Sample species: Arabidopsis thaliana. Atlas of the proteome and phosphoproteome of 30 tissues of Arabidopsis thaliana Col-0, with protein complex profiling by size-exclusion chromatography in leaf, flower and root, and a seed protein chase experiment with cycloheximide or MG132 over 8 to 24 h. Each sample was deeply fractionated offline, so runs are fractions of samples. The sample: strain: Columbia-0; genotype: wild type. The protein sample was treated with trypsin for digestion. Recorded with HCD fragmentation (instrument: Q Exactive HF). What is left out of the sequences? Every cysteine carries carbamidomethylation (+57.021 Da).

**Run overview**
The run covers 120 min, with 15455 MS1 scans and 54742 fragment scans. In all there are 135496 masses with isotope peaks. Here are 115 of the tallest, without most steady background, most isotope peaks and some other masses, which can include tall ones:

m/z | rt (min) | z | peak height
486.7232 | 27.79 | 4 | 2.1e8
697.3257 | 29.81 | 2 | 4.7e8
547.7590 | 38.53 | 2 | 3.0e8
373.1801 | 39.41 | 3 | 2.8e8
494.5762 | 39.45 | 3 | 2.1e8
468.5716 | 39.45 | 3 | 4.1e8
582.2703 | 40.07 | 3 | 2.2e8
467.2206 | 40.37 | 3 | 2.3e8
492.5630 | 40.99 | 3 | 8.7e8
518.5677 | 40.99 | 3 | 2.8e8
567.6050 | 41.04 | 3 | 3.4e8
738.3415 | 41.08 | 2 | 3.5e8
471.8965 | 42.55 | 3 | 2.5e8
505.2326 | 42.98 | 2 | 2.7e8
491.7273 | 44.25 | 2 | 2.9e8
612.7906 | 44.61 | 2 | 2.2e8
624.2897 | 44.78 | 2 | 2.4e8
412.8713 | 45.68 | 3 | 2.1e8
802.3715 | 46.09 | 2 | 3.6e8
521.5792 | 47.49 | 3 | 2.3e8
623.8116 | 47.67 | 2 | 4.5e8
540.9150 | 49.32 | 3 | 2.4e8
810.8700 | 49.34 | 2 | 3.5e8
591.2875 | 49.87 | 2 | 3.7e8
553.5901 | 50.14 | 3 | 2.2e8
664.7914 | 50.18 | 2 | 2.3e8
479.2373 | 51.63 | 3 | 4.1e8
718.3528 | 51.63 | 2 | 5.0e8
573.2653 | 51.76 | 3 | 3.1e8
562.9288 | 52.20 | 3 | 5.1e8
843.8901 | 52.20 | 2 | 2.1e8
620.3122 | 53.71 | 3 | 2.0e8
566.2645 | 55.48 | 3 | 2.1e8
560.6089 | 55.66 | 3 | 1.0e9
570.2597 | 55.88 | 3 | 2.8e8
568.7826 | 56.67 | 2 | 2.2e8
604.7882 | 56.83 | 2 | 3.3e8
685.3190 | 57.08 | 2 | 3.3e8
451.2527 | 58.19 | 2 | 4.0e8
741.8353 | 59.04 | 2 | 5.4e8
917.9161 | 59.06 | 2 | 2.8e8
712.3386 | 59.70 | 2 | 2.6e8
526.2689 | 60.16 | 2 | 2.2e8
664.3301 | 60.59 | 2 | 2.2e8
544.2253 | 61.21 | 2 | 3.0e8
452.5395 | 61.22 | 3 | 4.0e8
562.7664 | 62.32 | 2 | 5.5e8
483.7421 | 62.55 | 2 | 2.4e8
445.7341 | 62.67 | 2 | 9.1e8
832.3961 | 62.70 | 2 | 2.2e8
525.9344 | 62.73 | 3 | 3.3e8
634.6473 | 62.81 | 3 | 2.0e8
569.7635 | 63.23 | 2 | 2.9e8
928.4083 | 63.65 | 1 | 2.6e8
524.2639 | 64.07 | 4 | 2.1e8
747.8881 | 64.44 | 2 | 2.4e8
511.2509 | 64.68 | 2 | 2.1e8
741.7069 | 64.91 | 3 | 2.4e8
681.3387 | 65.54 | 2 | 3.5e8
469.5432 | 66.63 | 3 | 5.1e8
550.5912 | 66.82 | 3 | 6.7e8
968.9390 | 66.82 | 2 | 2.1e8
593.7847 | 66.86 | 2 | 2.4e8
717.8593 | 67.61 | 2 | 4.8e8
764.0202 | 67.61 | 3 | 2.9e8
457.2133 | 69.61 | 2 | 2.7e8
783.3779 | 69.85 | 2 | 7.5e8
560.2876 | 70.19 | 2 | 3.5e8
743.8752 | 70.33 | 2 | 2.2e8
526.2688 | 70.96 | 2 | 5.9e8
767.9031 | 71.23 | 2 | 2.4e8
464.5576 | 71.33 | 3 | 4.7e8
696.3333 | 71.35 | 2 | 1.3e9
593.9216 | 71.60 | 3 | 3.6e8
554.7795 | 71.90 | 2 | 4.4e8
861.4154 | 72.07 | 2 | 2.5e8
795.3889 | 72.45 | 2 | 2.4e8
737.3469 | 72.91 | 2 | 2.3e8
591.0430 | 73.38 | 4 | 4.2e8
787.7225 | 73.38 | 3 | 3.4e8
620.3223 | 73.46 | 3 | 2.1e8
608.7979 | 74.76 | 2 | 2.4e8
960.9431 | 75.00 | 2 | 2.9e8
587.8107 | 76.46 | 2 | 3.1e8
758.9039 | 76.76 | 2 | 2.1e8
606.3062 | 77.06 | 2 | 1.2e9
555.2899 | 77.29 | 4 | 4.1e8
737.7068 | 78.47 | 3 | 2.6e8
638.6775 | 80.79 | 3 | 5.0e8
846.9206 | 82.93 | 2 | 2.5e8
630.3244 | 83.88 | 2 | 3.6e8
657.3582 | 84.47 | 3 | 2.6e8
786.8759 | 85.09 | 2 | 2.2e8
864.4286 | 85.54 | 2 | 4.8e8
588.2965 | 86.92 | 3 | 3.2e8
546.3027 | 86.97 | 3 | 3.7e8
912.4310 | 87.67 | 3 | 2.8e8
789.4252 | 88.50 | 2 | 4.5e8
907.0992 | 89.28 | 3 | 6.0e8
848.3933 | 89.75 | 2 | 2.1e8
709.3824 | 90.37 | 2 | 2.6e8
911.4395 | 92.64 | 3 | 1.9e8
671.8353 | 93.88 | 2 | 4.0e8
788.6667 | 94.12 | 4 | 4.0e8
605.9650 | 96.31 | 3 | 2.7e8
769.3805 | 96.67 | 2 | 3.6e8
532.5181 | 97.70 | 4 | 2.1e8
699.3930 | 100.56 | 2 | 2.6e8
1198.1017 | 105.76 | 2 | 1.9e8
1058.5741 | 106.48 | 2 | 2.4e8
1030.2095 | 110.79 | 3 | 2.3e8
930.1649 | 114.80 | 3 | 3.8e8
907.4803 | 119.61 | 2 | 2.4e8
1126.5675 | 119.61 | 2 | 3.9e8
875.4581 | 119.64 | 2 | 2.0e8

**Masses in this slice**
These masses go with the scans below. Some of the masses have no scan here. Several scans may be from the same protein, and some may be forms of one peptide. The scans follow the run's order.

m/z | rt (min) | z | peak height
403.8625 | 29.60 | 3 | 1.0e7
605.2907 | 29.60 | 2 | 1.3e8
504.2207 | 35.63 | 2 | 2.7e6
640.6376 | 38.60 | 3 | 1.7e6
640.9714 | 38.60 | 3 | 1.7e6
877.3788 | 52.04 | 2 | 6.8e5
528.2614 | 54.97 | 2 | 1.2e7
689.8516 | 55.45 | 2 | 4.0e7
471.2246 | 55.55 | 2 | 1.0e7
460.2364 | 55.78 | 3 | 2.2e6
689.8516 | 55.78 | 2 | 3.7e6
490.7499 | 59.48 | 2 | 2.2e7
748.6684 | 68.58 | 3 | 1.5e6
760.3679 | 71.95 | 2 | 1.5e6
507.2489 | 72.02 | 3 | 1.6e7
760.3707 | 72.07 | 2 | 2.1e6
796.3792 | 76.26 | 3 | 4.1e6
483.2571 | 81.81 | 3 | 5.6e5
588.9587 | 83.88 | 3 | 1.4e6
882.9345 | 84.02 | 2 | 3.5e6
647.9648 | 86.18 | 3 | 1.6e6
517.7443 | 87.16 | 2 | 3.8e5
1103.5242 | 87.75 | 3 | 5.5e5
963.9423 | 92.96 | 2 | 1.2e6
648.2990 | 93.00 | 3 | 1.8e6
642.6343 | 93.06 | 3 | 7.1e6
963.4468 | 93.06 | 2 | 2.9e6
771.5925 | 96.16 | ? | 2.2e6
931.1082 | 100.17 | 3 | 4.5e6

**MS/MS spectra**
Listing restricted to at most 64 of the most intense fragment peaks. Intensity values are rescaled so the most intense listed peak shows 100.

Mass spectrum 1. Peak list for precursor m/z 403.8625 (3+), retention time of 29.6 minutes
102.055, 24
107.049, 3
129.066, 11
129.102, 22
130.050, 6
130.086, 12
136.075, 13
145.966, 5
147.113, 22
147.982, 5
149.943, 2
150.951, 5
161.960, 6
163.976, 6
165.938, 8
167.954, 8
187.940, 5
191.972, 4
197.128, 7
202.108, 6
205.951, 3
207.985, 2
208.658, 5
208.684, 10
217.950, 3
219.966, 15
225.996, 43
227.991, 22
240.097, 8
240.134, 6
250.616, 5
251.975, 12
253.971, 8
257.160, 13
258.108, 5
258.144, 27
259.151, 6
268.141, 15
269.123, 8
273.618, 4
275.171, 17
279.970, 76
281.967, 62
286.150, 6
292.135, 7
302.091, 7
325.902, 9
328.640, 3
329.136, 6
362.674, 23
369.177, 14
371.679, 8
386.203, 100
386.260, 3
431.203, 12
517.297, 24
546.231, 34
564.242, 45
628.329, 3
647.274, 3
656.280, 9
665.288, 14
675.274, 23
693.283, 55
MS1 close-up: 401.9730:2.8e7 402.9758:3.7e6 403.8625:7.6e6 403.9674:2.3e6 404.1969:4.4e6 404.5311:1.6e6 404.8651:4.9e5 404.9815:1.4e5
Best candidate: ERYDEIEQK, probability 99%
Protein: T10F20.8 protein (At1g18070, Q9LMS7)
Fragment annotation: 102.06: a1; 129.10: y1-H2O; 130.09: y1-NH3; 136.08: Imm-Y; 147.11: y1; 240.10: EQ-H2O internal; 257.16: y2-H2O; 258.11: EQ internal; 258.14: y2-NH3; 259.15: y4^2; 268.14: b2-H2O; 269.12: b2-NH3; 273.62: b4-H2O^2; 275.17: y2; 286.15: b2; 386.20: y3-H2O; 431.20: b3-H2O; 517.30: y4; 546.23: b4-H2O; 564.24: b4; 628.33: y5-H2O; 665.29: a5; 675.27: b5-H2O; 693.28: b5

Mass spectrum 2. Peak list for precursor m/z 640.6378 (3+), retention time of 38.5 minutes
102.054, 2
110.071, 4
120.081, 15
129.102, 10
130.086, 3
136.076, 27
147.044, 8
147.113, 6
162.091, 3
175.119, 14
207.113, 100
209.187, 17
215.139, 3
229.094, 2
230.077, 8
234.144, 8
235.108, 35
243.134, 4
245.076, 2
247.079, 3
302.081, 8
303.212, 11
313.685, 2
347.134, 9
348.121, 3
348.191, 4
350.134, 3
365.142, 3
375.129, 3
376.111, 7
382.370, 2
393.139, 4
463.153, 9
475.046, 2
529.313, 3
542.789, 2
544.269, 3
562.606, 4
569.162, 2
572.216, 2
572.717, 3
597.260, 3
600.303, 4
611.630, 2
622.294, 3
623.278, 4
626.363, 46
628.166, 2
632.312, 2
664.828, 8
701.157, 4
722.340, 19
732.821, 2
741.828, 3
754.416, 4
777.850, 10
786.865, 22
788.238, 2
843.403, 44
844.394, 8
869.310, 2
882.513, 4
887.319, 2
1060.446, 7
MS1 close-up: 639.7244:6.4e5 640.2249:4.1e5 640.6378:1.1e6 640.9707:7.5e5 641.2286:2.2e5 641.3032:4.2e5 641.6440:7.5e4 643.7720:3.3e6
Best candidate: SFLEDEDSDKQPPEKR, probability 99%
Protein: OCRE domain-containing protein (C24_LOCUS21622, A0A5S9Y2N8)
Fragment annotation: 102.05: Imm-E; 120.08: Imm-F; 175.12: y1; 207.11: a2; 215.14: LE-CO internal; 235.11: b2; 243.13: LE internal; 245.08: ED internal; 303.21: y2; 313.69: y5^2; 348.19: b3; 529.31: y4; 542.79: y9^2; 562.61: y14^3; 600.30: y10^2; 611.63: y15^3; 626.36: y5; 664.83: y11^2; 722.34: y12^2; 754.42: y6; 777.85: y13-H2O^2; 786.87: y13^2; 843.40: y14^2; 882.51: y7

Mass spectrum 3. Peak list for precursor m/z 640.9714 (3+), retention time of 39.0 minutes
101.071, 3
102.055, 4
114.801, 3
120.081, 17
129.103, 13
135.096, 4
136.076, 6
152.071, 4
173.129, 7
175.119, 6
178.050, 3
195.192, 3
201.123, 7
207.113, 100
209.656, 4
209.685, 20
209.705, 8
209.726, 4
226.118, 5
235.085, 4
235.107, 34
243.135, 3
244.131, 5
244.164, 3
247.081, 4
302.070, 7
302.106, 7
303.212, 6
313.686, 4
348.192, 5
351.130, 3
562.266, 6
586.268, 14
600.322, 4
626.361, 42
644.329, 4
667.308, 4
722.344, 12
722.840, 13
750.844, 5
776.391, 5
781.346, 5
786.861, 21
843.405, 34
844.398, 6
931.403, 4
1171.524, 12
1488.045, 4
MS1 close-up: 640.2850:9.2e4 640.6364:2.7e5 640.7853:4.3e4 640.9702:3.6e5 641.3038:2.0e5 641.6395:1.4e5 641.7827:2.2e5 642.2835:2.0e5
Best candidate: SFLEDEDSDKQPPEKR isolated at M+1, probability 90%
Protein: OCRE domain-containing protein (C24_LOCUS21622, A0A5S9Y2N8)
Fragment annotation: 101.07: Imm-Q; 102.06: Imm-E; 120.08: Imm-F; 175.12: y1; 207.11: a2; 226.12: QP internal; 235.11: b2; 243.14: LE internal; 244.13: DK internal; 303.21: y2; 313.69: y5^2; 348.19: b3; 626.36: y5; 722.34: y12^2; 722.84: y12^2+i; 786.86: y13^2; 843.41: y14^2

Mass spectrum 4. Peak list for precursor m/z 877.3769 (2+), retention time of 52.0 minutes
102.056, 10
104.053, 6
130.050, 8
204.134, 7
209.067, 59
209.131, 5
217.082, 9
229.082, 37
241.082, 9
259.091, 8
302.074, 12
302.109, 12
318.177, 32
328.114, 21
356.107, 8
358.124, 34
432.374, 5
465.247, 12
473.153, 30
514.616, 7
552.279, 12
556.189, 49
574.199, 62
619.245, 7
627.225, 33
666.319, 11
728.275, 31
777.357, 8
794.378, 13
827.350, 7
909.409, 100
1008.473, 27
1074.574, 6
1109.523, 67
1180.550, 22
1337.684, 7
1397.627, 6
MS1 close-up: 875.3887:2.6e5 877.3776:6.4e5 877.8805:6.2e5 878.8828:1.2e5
Best candidate: [Acetyl]-GEEDTATVDQNSFGGGK, probability 99%
Protein: CDP-diacylglycerol--glycerol-3-phosphate 3-phosphatidyltransferase 2 (PGPS2, Q9M2W3)
Fragment annotation: 102.06: Imm-E; 204.13: y2; 217.08: DT internal; 229.08: b2; 241.08: EE-H2O internal; 259.09: EE internal; 318.18: y4; 358.12: b3; 465.25: y5; 473.15: b4; 552.28: y6; 556.19: b5-H2O; 574.20: b5; 627.23: b6-H2O; 666.32: y7; 728.28: b7-H2O; 777.36: y8-NH3; 794.38: y8; 827.35: b8-H2O; 909.41: y9; 1008.47: y10; 1109.52: y11; 1180.55: y12

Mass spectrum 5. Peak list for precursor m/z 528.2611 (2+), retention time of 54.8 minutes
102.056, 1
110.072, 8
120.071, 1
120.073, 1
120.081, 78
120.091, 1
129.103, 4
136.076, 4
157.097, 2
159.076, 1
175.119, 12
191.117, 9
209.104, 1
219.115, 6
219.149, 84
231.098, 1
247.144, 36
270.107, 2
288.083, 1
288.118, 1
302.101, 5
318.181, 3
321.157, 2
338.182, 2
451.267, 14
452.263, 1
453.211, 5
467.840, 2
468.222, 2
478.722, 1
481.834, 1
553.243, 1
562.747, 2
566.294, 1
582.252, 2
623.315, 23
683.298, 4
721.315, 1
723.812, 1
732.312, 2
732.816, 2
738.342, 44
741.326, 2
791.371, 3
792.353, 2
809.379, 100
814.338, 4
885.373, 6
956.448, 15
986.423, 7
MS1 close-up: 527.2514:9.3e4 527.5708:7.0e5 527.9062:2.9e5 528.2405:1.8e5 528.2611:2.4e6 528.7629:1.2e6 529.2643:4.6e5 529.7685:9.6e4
Best candidate: VFAN[Deamidated]GDIYR, probability 99%
Protein: Methionine--tRNA ligase, chloroplastic/mitochondrial (OVA1, Q9M2T9)
Fragment annotation: 120.08: Imm-F; 136.08: Imm-Y; 175.12: y1; 191.12: FA-CO internal; 219.12: FA internal; 219.15: a2; 247.14: b2; 288.08: N[Deamidated]GD internal; 318.18: b3; 321.16: y2-NH3; 338.18: y2; 451.27: y3; 478.72: y8^2; 566.29: y4; 623.32: y5; 721.32: y6-NH3; 738.34: y6; 791.37: y7-H2O; 792.35: y7-NH3; 809.38: y7; 956.45: y8

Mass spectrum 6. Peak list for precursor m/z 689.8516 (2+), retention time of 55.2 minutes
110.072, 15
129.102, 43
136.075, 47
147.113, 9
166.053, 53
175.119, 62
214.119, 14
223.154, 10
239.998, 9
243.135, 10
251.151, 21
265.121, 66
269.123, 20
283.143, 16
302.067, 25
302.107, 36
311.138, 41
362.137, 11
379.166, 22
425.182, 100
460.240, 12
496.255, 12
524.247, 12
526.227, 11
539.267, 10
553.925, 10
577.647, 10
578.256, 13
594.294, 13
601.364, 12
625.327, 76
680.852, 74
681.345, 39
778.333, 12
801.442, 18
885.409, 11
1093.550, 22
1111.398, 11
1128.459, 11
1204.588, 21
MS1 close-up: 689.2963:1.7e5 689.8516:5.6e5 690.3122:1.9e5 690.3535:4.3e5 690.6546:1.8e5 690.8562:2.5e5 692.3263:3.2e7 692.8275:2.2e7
Best candidate: ERYEAELALER, probability 99%
Protein: Ubiquitin-conjugating enzyme family protein (At1g51730, Q9C8I1)
Fragment annotation: 136.08: Imm-Y; 175.12: y1; 243.14: EL internal; 269.12: b2-NH3; 578.26: b4; 601.36: y5; 625.33: y10^2; 680.85: precursor-H2O^2; 681.35: precursor-NH3^2; 778.33: b6; 801.44: y7; 1093.55: y9; 1204.59: b10

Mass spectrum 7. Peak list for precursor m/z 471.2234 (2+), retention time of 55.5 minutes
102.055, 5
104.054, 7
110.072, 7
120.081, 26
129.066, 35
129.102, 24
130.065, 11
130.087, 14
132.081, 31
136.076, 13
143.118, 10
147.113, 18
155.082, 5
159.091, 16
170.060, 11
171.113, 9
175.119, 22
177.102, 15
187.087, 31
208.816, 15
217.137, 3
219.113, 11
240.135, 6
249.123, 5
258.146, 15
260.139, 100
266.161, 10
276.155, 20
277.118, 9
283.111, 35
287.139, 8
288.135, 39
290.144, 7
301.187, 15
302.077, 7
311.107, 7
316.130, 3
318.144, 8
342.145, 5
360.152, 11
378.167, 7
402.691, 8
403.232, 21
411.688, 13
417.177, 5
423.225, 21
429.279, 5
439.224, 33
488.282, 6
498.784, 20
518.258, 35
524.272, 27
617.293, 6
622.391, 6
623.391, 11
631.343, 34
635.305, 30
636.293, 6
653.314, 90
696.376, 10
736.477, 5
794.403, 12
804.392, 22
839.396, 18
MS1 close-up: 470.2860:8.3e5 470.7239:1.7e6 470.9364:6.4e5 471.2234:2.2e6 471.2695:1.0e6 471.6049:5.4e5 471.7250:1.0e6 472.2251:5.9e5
Best candidate: M[Oxidation]YLDLDR, probability 98%
Protein: Splicing factor Cactin (CTN, F4I2J8)
Fragment annotation: 104.05: Imm-M; 136.08: Imm-Y; 175.12: y1; 283.11: a2; 290.14: y2; 311.11: b2; 403.23: y3; 439.22: precursor-CH4SO^2; 518.26: y4; 631.34: y5; 794.40: y6
Likely interfering peptide: TWETFEK [z=2] - 147.11: y1; 276.16: y2; 288.14: b2; 417.18: b3; 423.23: y3; 524.27: y4; 653.31: y5; 839.40: y6

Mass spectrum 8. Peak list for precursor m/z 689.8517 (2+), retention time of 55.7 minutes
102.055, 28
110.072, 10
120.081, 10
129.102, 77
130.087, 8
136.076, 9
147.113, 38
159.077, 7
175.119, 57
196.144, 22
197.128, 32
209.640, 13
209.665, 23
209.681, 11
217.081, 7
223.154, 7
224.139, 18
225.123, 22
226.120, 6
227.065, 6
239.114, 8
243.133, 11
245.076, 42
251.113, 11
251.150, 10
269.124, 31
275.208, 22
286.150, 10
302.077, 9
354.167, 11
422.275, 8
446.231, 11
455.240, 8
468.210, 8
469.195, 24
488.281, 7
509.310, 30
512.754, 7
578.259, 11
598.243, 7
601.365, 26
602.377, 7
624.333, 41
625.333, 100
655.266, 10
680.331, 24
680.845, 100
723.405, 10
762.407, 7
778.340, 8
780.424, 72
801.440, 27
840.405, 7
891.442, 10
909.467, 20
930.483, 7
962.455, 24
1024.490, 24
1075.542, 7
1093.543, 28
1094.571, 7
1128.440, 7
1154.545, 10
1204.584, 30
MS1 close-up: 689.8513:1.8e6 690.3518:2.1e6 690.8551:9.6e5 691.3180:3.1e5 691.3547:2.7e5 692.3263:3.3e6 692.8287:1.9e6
The same precursor as scan 6. The peaks in common include that scan's b4, b6, b10, y1, y5, y7, y9 and y10^2.
Best candidate: ERYEAELALER, probability 99%
Protein: Ubiquitin-conjugating enzyme family protein (At1g51730, Q9C8I1)
Fragment annotation: 102.06: a1; 136.08: Imm-Y; 175.12: y1; 269.12: b2-NH3; 286.15: b2; 488.28: y4; 578.26: b4; 601.37: y5; 625.33: y10^2; 680.85: precursor-H2O^2; 778.34: b6; 801.44: y7; 930.48: y8; 962.46: b8; 1075.54: b9; 1093.54: y9; 1204.58: b10

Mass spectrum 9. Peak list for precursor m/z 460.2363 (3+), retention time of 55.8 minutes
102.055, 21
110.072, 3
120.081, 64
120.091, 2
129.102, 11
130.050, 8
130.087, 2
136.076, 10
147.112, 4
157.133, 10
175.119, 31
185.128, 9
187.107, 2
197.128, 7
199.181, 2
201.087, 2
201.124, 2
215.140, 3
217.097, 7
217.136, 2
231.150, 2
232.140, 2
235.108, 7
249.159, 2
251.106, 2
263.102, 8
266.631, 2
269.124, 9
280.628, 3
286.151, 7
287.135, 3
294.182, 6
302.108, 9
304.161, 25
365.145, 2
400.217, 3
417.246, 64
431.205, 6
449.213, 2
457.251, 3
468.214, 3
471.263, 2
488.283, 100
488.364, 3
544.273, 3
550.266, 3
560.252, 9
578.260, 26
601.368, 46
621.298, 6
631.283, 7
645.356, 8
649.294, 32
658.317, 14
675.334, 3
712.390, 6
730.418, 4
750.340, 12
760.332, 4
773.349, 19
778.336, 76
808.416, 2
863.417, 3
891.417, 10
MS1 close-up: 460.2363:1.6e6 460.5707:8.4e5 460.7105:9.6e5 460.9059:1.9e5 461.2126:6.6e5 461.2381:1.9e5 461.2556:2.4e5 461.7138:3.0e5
The same neutral mass as scan 6, at another charge. The peaks in common include that scan's b4, b6, y1 and y5.
Best candidate: ERYEAELALER, probability 99%
Protein: Ubiquitin-conjugating enzyme family protein (At1g51730, Q9C8I1)
Fragment annotation: 102.06: a1; 136.08: Imm-Y; 157.13: LA-CO internal; 175.12: y1; 185.13: LA internal; 201.09: EA internal; 269.12: b2-NH3; 280.63: b4-H2O^2; 286.15: b2; 287.14: y2-NH3; 304.16: y2; 400.22: y3-NH3; 417.25: y3; 431.21: b3-H2O; 449.21: b3; 488.28: y4; 550.27: a4; 560.25: b4-H2O; 578.26: b4; 601.37: y5; 621.30: a5; 631.28: b5-H2O; 649.29: b5; 750.34: a6; 760.33: b6-H2O; 778.34: b6; 891.42: b7

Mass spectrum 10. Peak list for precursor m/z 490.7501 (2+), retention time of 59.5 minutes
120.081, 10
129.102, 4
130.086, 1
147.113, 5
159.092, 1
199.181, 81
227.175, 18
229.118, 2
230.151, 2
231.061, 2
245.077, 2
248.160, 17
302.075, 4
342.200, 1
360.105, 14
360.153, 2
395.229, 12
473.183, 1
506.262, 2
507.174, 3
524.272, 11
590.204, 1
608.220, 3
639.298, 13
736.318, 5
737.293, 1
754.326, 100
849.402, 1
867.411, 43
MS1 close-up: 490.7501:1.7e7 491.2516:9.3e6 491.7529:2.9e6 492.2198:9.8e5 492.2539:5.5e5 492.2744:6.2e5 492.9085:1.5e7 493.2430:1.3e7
Best candidate: LLDDEFTK, probability 99%
Protein: E3 SUMO-protein ligase MMS21 (MMS21, Q8GYH7)
Fragment annotation: 120.08: Imm-F; 129.10: y1-H2O; 130.09: y1-NH3; 147.11: y1; 199.18: a2; 227.18: b2; 229.12: LD internal; 230.15: y2-H2O; 231.06: DD internal; 245.08: DE internal; 248.16: y2; 342.20: b3; 360.11: DDE internal; 395.23: y3; 506.26: y4-H2O; 507.17: DDEF internal; 524.27: y4; 639.30: y5; 736.32: y6-H2O; 737.29: y6-NH3; 754.33: y6; 849.40: y7-H2O; 867.41: y7

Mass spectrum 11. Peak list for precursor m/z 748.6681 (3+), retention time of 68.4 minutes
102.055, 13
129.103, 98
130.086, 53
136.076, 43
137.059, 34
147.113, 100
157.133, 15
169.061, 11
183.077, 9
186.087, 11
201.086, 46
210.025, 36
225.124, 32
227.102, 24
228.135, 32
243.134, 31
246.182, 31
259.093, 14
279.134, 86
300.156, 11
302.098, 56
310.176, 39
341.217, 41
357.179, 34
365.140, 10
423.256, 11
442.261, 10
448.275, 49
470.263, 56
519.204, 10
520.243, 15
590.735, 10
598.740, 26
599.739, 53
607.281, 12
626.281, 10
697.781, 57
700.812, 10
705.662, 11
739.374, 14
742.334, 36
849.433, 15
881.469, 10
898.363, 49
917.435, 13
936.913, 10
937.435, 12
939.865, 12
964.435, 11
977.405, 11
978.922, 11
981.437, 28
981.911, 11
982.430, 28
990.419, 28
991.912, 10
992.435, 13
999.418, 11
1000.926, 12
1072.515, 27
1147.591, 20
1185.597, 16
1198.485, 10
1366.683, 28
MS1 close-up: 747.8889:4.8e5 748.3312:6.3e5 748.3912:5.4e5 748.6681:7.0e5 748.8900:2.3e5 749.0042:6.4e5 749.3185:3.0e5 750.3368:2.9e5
Best candidate: ELLENNCCPVHQM[Oxidation]PCVAR isolated at M+1, probability 20% or INSGSHDM[Oxidation]KTGSDESCAGFVK isolated at M+1, probability 5%
Different peptides fit this precursor.
Protein: Methionine--tRNA ligase, chloroplastic/mitochondrial (OVA1, Q9M2T9), if the peptide is right
Fragment annotation, assuming the first: 102.06: a1; 225.12: b2-H2O; 243.13: b2; 742.33: precursor-H2O^3; 990.42: b16-H2O^2; 991.91: y16-H2O^2; 992.44: y16-NH3^2; 999.42: b16^2; 1000.93: y16^2

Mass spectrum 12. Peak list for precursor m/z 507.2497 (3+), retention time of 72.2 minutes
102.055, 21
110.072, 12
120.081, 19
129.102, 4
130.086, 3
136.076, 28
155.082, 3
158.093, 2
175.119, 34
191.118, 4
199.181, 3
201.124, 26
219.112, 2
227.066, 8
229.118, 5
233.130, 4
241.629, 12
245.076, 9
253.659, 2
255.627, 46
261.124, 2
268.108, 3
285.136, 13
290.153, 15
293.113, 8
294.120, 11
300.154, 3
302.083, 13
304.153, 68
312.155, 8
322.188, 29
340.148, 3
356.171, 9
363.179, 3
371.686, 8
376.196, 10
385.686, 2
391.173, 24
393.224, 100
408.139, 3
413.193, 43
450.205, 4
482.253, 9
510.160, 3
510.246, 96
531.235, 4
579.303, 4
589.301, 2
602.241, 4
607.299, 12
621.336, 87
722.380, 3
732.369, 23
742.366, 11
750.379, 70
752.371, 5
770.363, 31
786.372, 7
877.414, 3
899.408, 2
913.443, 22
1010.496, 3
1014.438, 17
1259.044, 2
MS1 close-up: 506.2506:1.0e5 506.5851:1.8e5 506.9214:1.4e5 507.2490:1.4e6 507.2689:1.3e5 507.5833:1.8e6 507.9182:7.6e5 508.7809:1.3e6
Best candidate: FHAGPPYEDIAFR, probability 99%
Protein: Splicing factor Cactin (CTN, F4I2J8)
Fragment annotation: 102.06: Imm-E; 110.07: Imm-H; 120.08: Imm-F; 136.08: Imm-Y; 155.08: GP internal; 158.09: y1-NH3; 175.12: y1; 191.12: AF-CO internal; 201.12: DI-CO internal; 219.11: AF internal; 227.07: ED-H2O internal; 229.12: DI internal; 233.13: PY-CO internal; 245.08: ED internal; 253.66: y4^2; 255.63: b5^2; 261.12: PY internal; 285.14: b2; 293.11: YE internal; 300.15: DIA internal; 304.15: b6^2; 322.19: y2; 356.17: b3; 363.18: HAGP internal; 376.20: y3-NH3; 385.69: b7^2; 393.22: y3; 408.14: YED internal; 413.19: b4; 450.21: b8^2; 482.25: a5; 510.25: b5; 579.30: a6; 607.30: b6; 621.34: y5; 732.37: y6-H2O; 742.37: a7; 750.38: y6; 770.36: b7; 899.41: b8; 913.44: y7; 1010.50: y8; 1014.44: b9

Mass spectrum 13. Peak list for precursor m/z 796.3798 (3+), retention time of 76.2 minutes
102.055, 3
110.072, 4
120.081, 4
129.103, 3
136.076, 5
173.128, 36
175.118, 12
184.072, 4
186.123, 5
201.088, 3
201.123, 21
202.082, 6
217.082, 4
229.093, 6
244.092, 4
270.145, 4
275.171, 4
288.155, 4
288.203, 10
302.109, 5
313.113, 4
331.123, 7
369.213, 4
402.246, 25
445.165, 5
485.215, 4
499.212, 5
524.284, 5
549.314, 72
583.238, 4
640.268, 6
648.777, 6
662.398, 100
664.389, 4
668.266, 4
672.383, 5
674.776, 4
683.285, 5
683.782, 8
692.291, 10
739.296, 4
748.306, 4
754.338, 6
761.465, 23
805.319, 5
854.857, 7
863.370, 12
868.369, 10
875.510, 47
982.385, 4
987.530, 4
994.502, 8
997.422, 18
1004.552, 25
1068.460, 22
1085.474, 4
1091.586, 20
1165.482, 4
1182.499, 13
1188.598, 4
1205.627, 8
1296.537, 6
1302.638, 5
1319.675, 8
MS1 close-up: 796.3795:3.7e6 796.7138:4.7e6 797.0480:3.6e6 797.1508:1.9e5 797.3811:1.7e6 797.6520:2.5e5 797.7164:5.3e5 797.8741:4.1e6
Best candidate: TVSVHDDNEANNSENVIFNLR, probability 99%
Protein: Homeobox-DDT domain protein RLT2 (RLT2, Q9FFH1)
Fragment annotation: 102.06: Imm-E; 110.07: Imm-H; 120.08: Imm-F; 173.13: a2; 175.12: y1; 184.07: NS-H2O internal; 201.09: EA internal; 201.12: b2; 202.08: NS internal; 217.08: SE internal; 229.09: NN internal; 244.09: NE internal; 270.15: b3-H2O; 288.16: b3; 288.20: y2; 313.11: NSE-H2O internal; 331.12: NSE internal; 369.21: b4-H2O; 402.25: y3; 445.17: NNSE internal; 499.21: b9^2; 524.28: b5; 549.31: y4; 583.24: b11-NH3^2; 640.27: b12-NH3^2; 648.78: b12^2; 662.40: y5; 683.29: b13-H2O^2; 683.78: b13-NH3^2; 692.29: b13^2; 748.31: b14-NH3^2; 754.34: b7; 761.47: y6; 805.32: b15-NH3^2; 854.86: b16-NH3^2; 863.37: b16^2; 875.51: y7; 987.53: y8-NH3; 997.42: b9; 1004.55: y8; 1068.46: b10; 1091.59: y9; 1165.48: b11-NH3; 1182.50: b11; 1188.60: y10-NH3; 1205.63: y10; 1296.54: b12; 1302.64: y11-NH3; 1319.68: y11

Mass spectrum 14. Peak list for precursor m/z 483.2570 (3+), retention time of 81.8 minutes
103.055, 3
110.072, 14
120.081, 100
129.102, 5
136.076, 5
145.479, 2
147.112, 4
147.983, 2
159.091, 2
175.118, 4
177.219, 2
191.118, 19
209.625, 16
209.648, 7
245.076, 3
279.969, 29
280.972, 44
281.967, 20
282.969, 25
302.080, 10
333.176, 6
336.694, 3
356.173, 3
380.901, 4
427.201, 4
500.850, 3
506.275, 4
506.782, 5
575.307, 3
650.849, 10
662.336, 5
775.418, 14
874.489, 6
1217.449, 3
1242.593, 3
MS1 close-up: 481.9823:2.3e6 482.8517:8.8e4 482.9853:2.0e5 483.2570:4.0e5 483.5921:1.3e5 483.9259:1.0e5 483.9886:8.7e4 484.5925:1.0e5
Best candidate: FAAFHVLSLEGEK, probability 50% or FAAFHVLSIEGEK, probability 50%
These differ only by I and L, which have the same mass.
Protein: Homeobox-DDT domain protein RLT2 (RLT2, Q9FFH1)
Fragment annotation, assuming the first: 110.07: Imm-H; 120.08: Imm-F; 129.10: y1-H2O; 147.11: y1; 191.12: a2; 333.18: y3; 356.17: AFH internal; 506.28: y9^2; 575.31: y5; 650.85: y12^2; 662.34: y6; 775.42: y7; 874.49: y8

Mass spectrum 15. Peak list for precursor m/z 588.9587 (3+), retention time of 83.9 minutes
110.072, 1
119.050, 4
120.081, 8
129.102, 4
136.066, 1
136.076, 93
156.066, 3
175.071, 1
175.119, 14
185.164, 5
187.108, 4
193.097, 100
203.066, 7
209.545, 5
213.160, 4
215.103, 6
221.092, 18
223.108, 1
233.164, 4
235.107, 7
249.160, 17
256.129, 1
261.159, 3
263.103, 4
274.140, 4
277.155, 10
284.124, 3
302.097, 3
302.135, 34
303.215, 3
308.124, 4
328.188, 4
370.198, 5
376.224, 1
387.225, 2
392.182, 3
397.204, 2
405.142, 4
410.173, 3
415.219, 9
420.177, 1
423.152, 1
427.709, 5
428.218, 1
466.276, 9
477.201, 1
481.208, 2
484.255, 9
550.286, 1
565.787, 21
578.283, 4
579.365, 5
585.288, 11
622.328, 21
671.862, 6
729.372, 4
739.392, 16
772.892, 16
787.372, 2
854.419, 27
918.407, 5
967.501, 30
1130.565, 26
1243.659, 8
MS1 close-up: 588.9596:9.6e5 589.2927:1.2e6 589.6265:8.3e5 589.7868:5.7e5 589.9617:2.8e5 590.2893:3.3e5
Best candidate: GYSDVLYLDCIYKR, probability 99%
Protein: Branched-chain-amino-acid aminotransferase 3, chloroplastic (BCAT3, Q9M401)
Fragment annotation: 136.08: Imm-Y; 175.07: SD-CO internal; 175.12: y1; 185.16: VL-CO internal; 187.11: DV-CO internal; 193.10: a2; 203.07: SD internal; 213.16: VL internal; 215.10: DV internal; 221.09: b2; 249.16: LY-CO internal; 277.16: LY internal; 284.12: SDV-H2O internal; 302.14: SDV internal; 303.22: y2; 308.12: b3; 328.19: DVL internal; 370.20: y5^2; 376.22: VLY internal; 392.18: YLD internal; 405.14: b4-H2O; 415.22: SDVL internal; 423.15: b4; 427.71: y6^2; 466.28: y3; 484.26: y7^2; 565.79: y8^2; 579.37: y4; 622.33: y9^2; 671.86: y10^2; 729.37: y11^2; 739.39: y5; 772.89: y12^2; 787.37: b13-NH3^2; 854.42: y6; 967.50: y7; 1130.57: y8; 1243.66: y9

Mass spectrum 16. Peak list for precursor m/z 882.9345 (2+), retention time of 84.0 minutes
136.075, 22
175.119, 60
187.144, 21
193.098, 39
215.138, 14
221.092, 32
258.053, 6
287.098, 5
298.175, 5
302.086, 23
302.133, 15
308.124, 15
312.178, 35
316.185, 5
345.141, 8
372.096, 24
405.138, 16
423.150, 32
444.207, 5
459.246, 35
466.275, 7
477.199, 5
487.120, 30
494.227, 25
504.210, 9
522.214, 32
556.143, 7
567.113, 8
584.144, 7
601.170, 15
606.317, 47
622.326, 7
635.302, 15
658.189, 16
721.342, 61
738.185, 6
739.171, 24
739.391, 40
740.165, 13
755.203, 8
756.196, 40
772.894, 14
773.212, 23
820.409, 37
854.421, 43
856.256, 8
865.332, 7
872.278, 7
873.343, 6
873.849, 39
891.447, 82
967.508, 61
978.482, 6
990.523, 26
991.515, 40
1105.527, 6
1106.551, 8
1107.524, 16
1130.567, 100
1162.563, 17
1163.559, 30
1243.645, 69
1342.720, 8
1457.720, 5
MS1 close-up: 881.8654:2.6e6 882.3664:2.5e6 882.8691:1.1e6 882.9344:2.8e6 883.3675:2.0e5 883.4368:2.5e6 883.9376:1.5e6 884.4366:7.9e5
The same neutral mass as scan 15, at another charge and at about the same time. Shared peaks include scan 15's y3, y5, y6, y7, y8, y9, y9^2 and y12^2.
Best candidate: GYSDVLYLDCIYKR, probability 99%
Protein: Branched-chain-amino-acid aminotransferase 3, chloroplastic (BCAT3, Q9M401)
Fragment annotation: 136.08: Imm-Y; 175.12: y1; 193.10: a2; 221.09: b2; 302.13: SDV internal; 308.12: b3; 405.14: b4-H2O; 423.15: b4; 466.28: y3; 494.23: a5; 504.21: b5-H2O; 522.21: b5; 622.33: y9^2; 635.30: b6; 739.39: y5; 772.89: y12^2; 854.42: y6; 967.51: y7; 1130.57: y8; 1243.65: y9; 1342.72: y10

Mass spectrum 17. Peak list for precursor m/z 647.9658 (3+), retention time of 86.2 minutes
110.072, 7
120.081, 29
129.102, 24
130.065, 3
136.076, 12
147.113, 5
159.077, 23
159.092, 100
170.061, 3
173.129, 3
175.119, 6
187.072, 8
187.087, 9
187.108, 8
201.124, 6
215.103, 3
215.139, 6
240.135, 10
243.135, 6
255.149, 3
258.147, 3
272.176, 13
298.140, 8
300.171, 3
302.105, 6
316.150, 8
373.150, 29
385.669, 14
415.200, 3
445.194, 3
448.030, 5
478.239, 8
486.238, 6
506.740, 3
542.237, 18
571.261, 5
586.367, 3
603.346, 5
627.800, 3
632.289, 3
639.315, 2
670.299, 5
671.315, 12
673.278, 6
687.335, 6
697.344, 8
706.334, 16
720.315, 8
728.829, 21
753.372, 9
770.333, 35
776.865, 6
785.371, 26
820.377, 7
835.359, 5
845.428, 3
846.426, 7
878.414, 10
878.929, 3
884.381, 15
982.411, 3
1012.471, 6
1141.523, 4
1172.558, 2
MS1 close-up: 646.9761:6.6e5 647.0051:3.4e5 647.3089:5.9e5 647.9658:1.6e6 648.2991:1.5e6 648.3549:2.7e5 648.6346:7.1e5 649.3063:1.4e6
Best candidate: DAWLDSIEKNPMYM[Oxidation]GR, probability 98%
Protein: OCRE domain-containing protein (C24_LOCUS21622, A0A5S9Y2N8)
Fragment annotation: 136.08: Imm-Y; 159.08: a2; 159.09: Imm-W; 173.13: SI-CO internal; 175.12: y1; 187.07: b2; 201.12: SI internal; 215.14: IE-CO internal; 240.14: EK-H2O internal; 243.14: IE internal; 258.15: EK internal; 272.18: WL-CO internal; 298.14: LDS-H2O internal; 300.17: WL internal; 316.15: LDS internal; 373.15: b3; 385.67: y6^2; 415.20: WLD internal; 445.19: DSIE internal; 478.24: y4-CH4SO; 486.24: b4; 506.74: y8^2; 542.24: y4; 571.26: y9^2; 627.80: y10^2; 639.32: y11-CH4SO^2; 671.32: y11^2; 673.28: y5; 706.33: y6-CH4SO; 720.32: y12-NH3^2; 728.83: y12^2; 753.37: y13-CH4SO^2; 770.33: y6; 776.87: y13-NH3^2; 785.37: y13^2; 820.38: y7-CH4SO; 878.41: y14^2; 884.38: y7; 1012.47: y8; 1141.52: y9; 1172.56: b10

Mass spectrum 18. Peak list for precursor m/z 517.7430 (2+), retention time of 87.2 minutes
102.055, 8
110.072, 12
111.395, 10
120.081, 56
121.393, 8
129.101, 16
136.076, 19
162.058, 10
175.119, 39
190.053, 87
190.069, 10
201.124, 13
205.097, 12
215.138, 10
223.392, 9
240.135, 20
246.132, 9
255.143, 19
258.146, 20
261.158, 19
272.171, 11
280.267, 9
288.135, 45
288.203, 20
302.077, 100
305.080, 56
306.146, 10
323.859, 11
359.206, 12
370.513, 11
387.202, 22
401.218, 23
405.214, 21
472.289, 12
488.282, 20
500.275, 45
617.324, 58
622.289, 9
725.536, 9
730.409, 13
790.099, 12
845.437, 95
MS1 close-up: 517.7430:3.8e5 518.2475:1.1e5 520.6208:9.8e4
Best candidate: [Acetyl]-M[Oxidation]DLEAEIR, probability 99%
Protein: T10F20.8 protein (At1g18070, Q9LMS7)
Fragment annotation: 102.06: Imm-E; 162.06: a1; 175.12: y1; 190.05: b1; 288.20: y2; 305.08: b2; 488.28: y4; 617.32: y5; 730.41: y6; 845.44: y7

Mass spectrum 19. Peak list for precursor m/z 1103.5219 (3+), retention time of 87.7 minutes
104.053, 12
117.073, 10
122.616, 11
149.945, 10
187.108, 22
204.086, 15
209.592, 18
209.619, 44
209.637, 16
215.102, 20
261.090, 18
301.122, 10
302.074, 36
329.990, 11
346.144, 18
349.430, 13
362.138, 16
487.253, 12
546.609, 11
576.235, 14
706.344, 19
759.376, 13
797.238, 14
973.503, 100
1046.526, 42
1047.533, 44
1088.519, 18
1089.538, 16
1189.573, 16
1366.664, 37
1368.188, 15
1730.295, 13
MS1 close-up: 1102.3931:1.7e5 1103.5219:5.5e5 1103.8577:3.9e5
Best candidate: DVMETPVQVAAYKQEENWTDPGLGGVSSSGR isolated at M+1, probability 60%
Protein: Homeobox-DDT domain protein RLT2 (RLT2, Q9FFH1), if the peptide is right
Fragment annotation: 104.05: Imm-M; 187.11: a2; 215.10: b2; 261.09: ME internal; 346.14: b3; 362.14: MET internal; 487.25: y11^2; 576.24: b5; 706.34: y8; 973.50: y11; 1088.52: y12; 1189.57: y13; 1366.66: y26^2

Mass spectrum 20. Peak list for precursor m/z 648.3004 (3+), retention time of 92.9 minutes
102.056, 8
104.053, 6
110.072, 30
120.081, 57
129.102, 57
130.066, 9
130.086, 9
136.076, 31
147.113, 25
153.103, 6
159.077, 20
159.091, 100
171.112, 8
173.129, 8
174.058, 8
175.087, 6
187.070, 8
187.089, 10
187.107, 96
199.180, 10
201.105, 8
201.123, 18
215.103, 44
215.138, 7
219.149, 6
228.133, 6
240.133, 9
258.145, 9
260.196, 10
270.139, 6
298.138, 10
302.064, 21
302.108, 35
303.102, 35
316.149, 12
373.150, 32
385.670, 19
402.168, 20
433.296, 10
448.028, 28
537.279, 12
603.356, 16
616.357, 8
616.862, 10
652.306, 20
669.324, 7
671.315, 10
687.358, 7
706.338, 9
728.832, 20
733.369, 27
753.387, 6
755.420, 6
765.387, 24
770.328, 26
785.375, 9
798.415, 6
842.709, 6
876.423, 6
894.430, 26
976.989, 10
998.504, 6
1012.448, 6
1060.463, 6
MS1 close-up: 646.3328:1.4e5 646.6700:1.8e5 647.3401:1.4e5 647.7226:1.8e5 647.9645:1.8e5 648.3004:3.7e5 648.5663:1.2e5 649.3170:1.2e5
Best candidate: DAWLDSIEKNPMYM[Oxidation]GR isolated at M+1, probability 35% or DAWLDSIEKNPM[Oxidation]YMGR isolated at M+1, probability 35%
Localization is not certain.
Protein: OCRE domain-containing protein (C24_LOCUS21622, A0A5S9Y2N8), if the peptide is right
Fragment annotation, assuming the first: 102.06: Imm-E; 104.05: Imm-M; 136.08: Imm-Y; 159.08: a2; 159.09: Imm-W; 187.07: b2; 298.14: LDS-H2O internal; 316.15: LDS internal; 373.15: b3; 385.67: y6^2; 671.32: y11^2; 706.34: y6-CH4SO; 728.83: y12^2; 770.33: y6; 785.38: y13^2

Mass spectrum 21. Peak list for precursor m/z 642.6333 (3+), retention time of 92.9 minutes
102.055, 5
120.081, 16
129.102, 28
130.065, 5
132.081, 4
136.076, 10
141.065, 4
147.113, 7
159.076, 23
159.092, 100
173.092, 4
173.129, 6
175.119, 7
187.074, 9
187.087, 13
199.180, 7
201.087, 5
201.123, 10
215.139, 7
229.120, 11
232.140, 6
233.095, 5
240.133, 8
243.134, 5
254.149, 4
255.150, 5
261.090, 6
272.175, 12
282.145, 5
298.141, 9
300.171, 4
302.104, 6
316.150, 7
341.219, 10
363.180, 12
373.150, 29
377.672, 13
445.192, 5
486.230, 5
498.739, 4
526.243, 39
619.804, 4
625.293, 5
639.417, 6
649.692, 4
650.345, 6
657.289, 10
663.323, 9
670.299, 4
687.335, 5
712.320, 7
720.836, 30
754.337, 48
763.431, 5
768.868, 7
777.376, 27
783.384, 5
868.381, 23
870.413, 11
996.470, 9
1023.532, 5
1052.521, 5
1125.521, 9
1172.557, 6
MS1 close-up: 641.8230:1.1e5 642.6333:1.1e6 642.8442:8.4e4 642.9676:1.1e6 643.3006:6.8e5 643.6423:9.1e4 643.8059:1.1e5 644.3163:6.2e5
Compared with scan 17, the neutral mass is about 16.00 Da lighter. Shared peaks include that scan's b2, b3, b4, b10 and y1. Moved by the same mass, divided by the ion's charge: scan 17's y4 to 526.24, y5 to 657.29, y6 to 754.34, y6^2 to 377.67, y7 to 868.38.
Best candidate: DAWLDSIEKNPMYMGR, probability 99%
Protein: OCRE domain-containing protein (C24_LOCUS21622, A0A5S9Y2N8)
Fragment annotation: 102.06: Imm-E; 136.08: Imm-Y; 159.08: a2; 159.09: Imm-W; 173.13: SI-CO internal; 175.12: y1; 187.07: b2; 201.12: SI internal; 215.14: IE-CO internal; 229.12: LD internal; 232.14: y2; 243.13: IE internal; 272.18: WL-CO internal; 298.14: LDS-H2O internal; 300.17: WL internal; 316.15: LDS internal; 363.18: y3; 373.15: b3; 377.67: y6^2; 445.19: DSIE internal; 486.23: b4; 498.74: y8^2; 526.24: y4; 619.80: y10^2; 657.29: y5; 663.32: y11^2; 712.32: y12-NH3^2; 720.84: y12^2; 754.34: y6; 768.87: y13-NH3^2; 777.38: y13^2; 868.38: y7; 870.41: y14^2; 996.47: y8; 1125.52: y9; 1172.56: b10

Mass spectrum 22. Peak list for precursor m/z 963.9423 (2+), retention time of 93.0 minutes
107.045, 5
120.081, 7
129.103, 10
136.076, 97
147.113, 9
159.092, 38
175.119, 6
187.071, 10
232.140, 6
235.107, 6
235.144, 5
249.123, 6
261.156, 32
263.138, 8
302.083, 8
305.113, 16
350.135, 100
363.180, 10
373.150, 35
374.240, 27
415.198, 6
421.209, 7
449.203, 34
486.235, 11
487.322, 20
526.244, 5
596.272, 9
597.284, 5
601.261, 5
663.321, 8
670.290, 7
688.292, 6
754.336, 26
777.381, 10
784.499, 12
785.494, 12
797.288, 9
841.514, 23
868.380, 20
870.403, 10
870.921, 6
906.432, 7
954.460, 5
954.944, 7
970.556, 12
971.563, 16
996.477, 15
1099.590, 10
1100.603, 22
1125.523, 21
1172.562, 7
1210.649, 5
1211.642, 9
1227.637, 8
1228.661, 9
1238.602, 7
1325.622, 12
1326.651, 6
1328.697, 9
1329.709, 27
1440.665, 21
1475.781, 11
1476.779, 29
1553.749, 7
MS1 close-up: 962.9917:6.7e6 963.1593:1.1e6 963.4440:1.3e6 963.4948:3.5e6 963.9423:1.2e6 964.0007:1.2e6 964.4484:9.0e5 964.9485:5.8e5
Best candidate: DAWLDSIEKNPMYMGR isolated at M+1, probability 90%
Protein: OCRE domain-containing protein (C24_LOCUS21622, A0A5S9Y2N8)
Fragment annotation: 136.08: Imm-Y; 159.09: Imm-W; 175.12: y1; 187.07: b2; 232.14: y2; 363.18: y3; 373.15: b3; 415.20: WLD internal; 486.24: b4; 526.24: y4; 601.26: b5; 663.32: y11^2; 670.29: b6-H2O; 688.29: b6; 754.34: y6; 777.38: y13^2; 868.38: y7; 954.94: precursor-NH3^2; 996.48: y8; 1125.52: y9; 1172.56: b10; 1238.60: y10; 1325.62: y11; 1440.67: y12; 1553.75: y13

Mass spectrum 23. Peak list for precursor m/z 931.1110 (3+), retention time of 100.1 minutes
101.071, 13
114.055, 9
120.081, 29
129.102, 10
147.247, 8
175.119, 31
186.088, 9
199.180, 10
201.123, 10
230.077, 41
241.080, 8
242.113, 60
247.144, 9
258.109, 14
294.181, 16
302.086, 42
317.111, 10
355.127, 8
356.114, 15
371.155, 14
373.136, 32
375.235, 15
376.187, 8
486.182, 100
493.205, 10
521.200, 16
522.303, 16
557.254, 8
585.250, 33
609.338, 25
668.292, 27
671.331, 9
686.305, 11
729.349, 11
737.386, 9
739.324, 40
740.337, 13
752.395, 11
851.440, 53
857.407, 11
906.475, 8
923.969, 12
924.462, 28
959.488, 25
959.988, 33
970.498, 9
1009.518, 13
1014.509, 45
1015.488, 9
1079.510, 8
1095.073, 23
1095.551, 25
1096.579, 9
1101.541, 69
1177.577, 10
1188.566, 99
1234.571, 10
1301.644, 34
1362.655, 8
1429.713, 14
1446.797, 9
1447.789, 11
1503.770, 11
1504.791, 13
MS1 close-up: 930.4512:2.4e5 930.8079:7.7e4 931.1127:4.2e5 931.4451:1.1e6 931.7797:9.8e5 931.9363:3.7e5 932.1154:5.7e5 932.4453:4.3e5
Best candidate: DNSGFIDDKELQGALSSYNQSFSIR, probability 99%
Protein: Probable calcium-binding protein CML49 (CML49, Q8W4L0)
Fragment annotation: 101.07: Imm-Q; 120.08: Imm-F; 175.12: y1; 230.08: b2; 317.11: b3; 356.11: b4-H2O; 375.24: y3; 376.19: FID internal; 493.21: a5; 521.20: b5; 522.30: y4; 609.34: y5; 737.39: y6; 851.44: y7; 1014.51: y8; 1079.51: y19^2; 1101.54: y9; 1188.57: y10; 1234.57: b11; 1301.64: y11; 1429.71: y13

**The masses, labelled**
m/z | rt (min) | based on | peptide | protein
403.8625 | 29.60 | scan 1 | ERYDEIEQK | T10F20.8 protein (Q9LMS7)
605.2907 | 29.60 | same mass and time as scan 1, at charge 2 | ERYDEIEQK | T10F20.8 protein (Q9LMS7)
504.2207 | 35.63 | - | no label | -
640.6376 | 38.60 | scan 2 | SFLEDEDSDKQPPEKR | OCRE domain-containing protein (A0A5S9Y2N8)
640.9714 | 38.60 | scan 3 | SFLEDEDSDKQPPEKR isolated at M+1 | OCRE domain-containing protein (A0A5S9Y2N8)
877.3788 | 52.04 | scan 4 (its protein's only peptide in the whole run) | [Acetyl]-GEEDTATVDQNSFGGGK | PGPS2 (rests on one peptide)
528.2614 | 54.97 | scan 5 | VFAN[Deamidated]GDIYR | OVA1
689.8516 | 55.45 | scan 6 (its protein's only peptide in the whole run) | ERYEAELALER | Ubiquitin-conjugating enzyme family protein (Q9C8I1) (rests on one peptide)
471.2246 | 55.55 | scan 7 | M[Oxidation]YLDLDR | CTN
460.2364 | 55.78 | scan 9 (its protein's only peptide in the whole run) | ERYEAELALER | Ubiquitin-conjugating enzyme family protein (Q9C8I1) (rests on one peptide)
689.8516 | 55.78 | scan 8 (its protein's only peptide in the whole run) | ERYEAELALER | Ubiquitin-conjugating enzyme family protein (Q9C8I1) (rests on one peptide)
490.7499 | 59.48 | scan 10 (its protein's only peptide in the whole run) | LLDDEFTK | MMS21 (rests on one peptide)
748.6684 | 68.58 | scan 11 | ELLENNCCPVHQM[Oxidation]PCVAR isolated at M+1 (only a guess) | OVA1, if the peptide is right
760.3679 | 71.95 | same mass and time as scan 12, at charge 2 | FHAGPPYEDIAFR | CTN
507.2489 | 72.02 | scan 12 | FHAGPPYEDIAFR | CTN
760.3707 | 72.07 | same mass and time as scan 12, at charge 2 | FHAGPPYEDIAFR | CTN
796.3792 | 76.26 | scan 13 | TVSVHDDNEANNSENVIFNLR | RLT2
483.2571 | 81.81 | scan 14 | FAAFHVLSLEGEK (I or L uncertain) | RLT2
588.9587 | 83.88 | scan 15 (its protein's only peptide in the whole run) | GYSDVLYLDCIYKR | BCAT3 (rests on one peptide)
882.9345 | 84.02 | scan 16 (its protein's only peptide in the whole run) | GYSDVLYLDCIYKR | BCAT3 (rests on one peptide)
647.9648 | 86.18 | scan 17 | DAWLDSIEKNPMYM[Oxidation]GR | OCRE domain-containing protein (A0A5S9Y2N8)
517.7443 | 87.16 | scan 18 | [Acetyl]-M[Oxidation]DLEAEIR | T10F20.8 protein (Q9LMS7)
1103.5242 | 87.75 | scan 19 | DVMETPVQVAAYKQEENWTDPGLGGVSSSGR isolated at M+1 (uncertain) | RLT2, if the peptide is right
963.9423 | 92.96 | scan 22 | DAWLDSIEKNPMYMGR isolated at M+1 | OCRE domain-containing protein (A0A5S9Y2N8)
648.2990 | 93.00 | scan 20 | DAWLDSIEKNPMYM[Oxidation]GR isolated at M+1 (only a guess) | OCRE domain-containing protein (A0A5S9Y2N8), if the peptide is right
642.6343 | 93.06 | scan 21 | DAWLDSIEKNPMYMGR | OCRE domain-containing protein (A0A5S9Y2N8)
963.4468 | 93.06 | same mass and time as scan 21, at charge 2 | DAWLDSIEKNPMYMGR | OCRE domain-containing protein (A0A5S9Y2N8)
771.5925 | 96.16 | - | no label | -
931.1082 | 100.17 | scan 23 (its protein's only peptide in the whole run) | DNSGFIDDKELQGALSSYNQSFSIR | CML49 (rests on one peptide)

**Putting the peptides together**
- Scans 1 and 18: 2 peptides of T10F20.8 protein (At1g18070, Q9LMS7). These scans cover residues 1-8 and 259-267 of its 543 residues.
- Scans 2, 3, 17, 21 and 22: 2 peptides of OCRE domain-containing protein (C24_LOCUS21622, A0A5S9Y2N8). These scans cover residues 13-28 and 131-146 of its 351 residues. Scan 20 may belong here too.
- Scans 7 and 12: 2 peptides of Splicing factor Cactin (CTN, F4I2J8). These scans cover residues 317-323 and 668-680 of its 716 residues.
- Scans 13 and 14: 2 peptides of Homeobox-DDT domain protein RLT2 (RLT2, Q9FFH1). These scans cover residues 646-666 and 700-712 of its 1694 residues. Scan 19 may belong here too.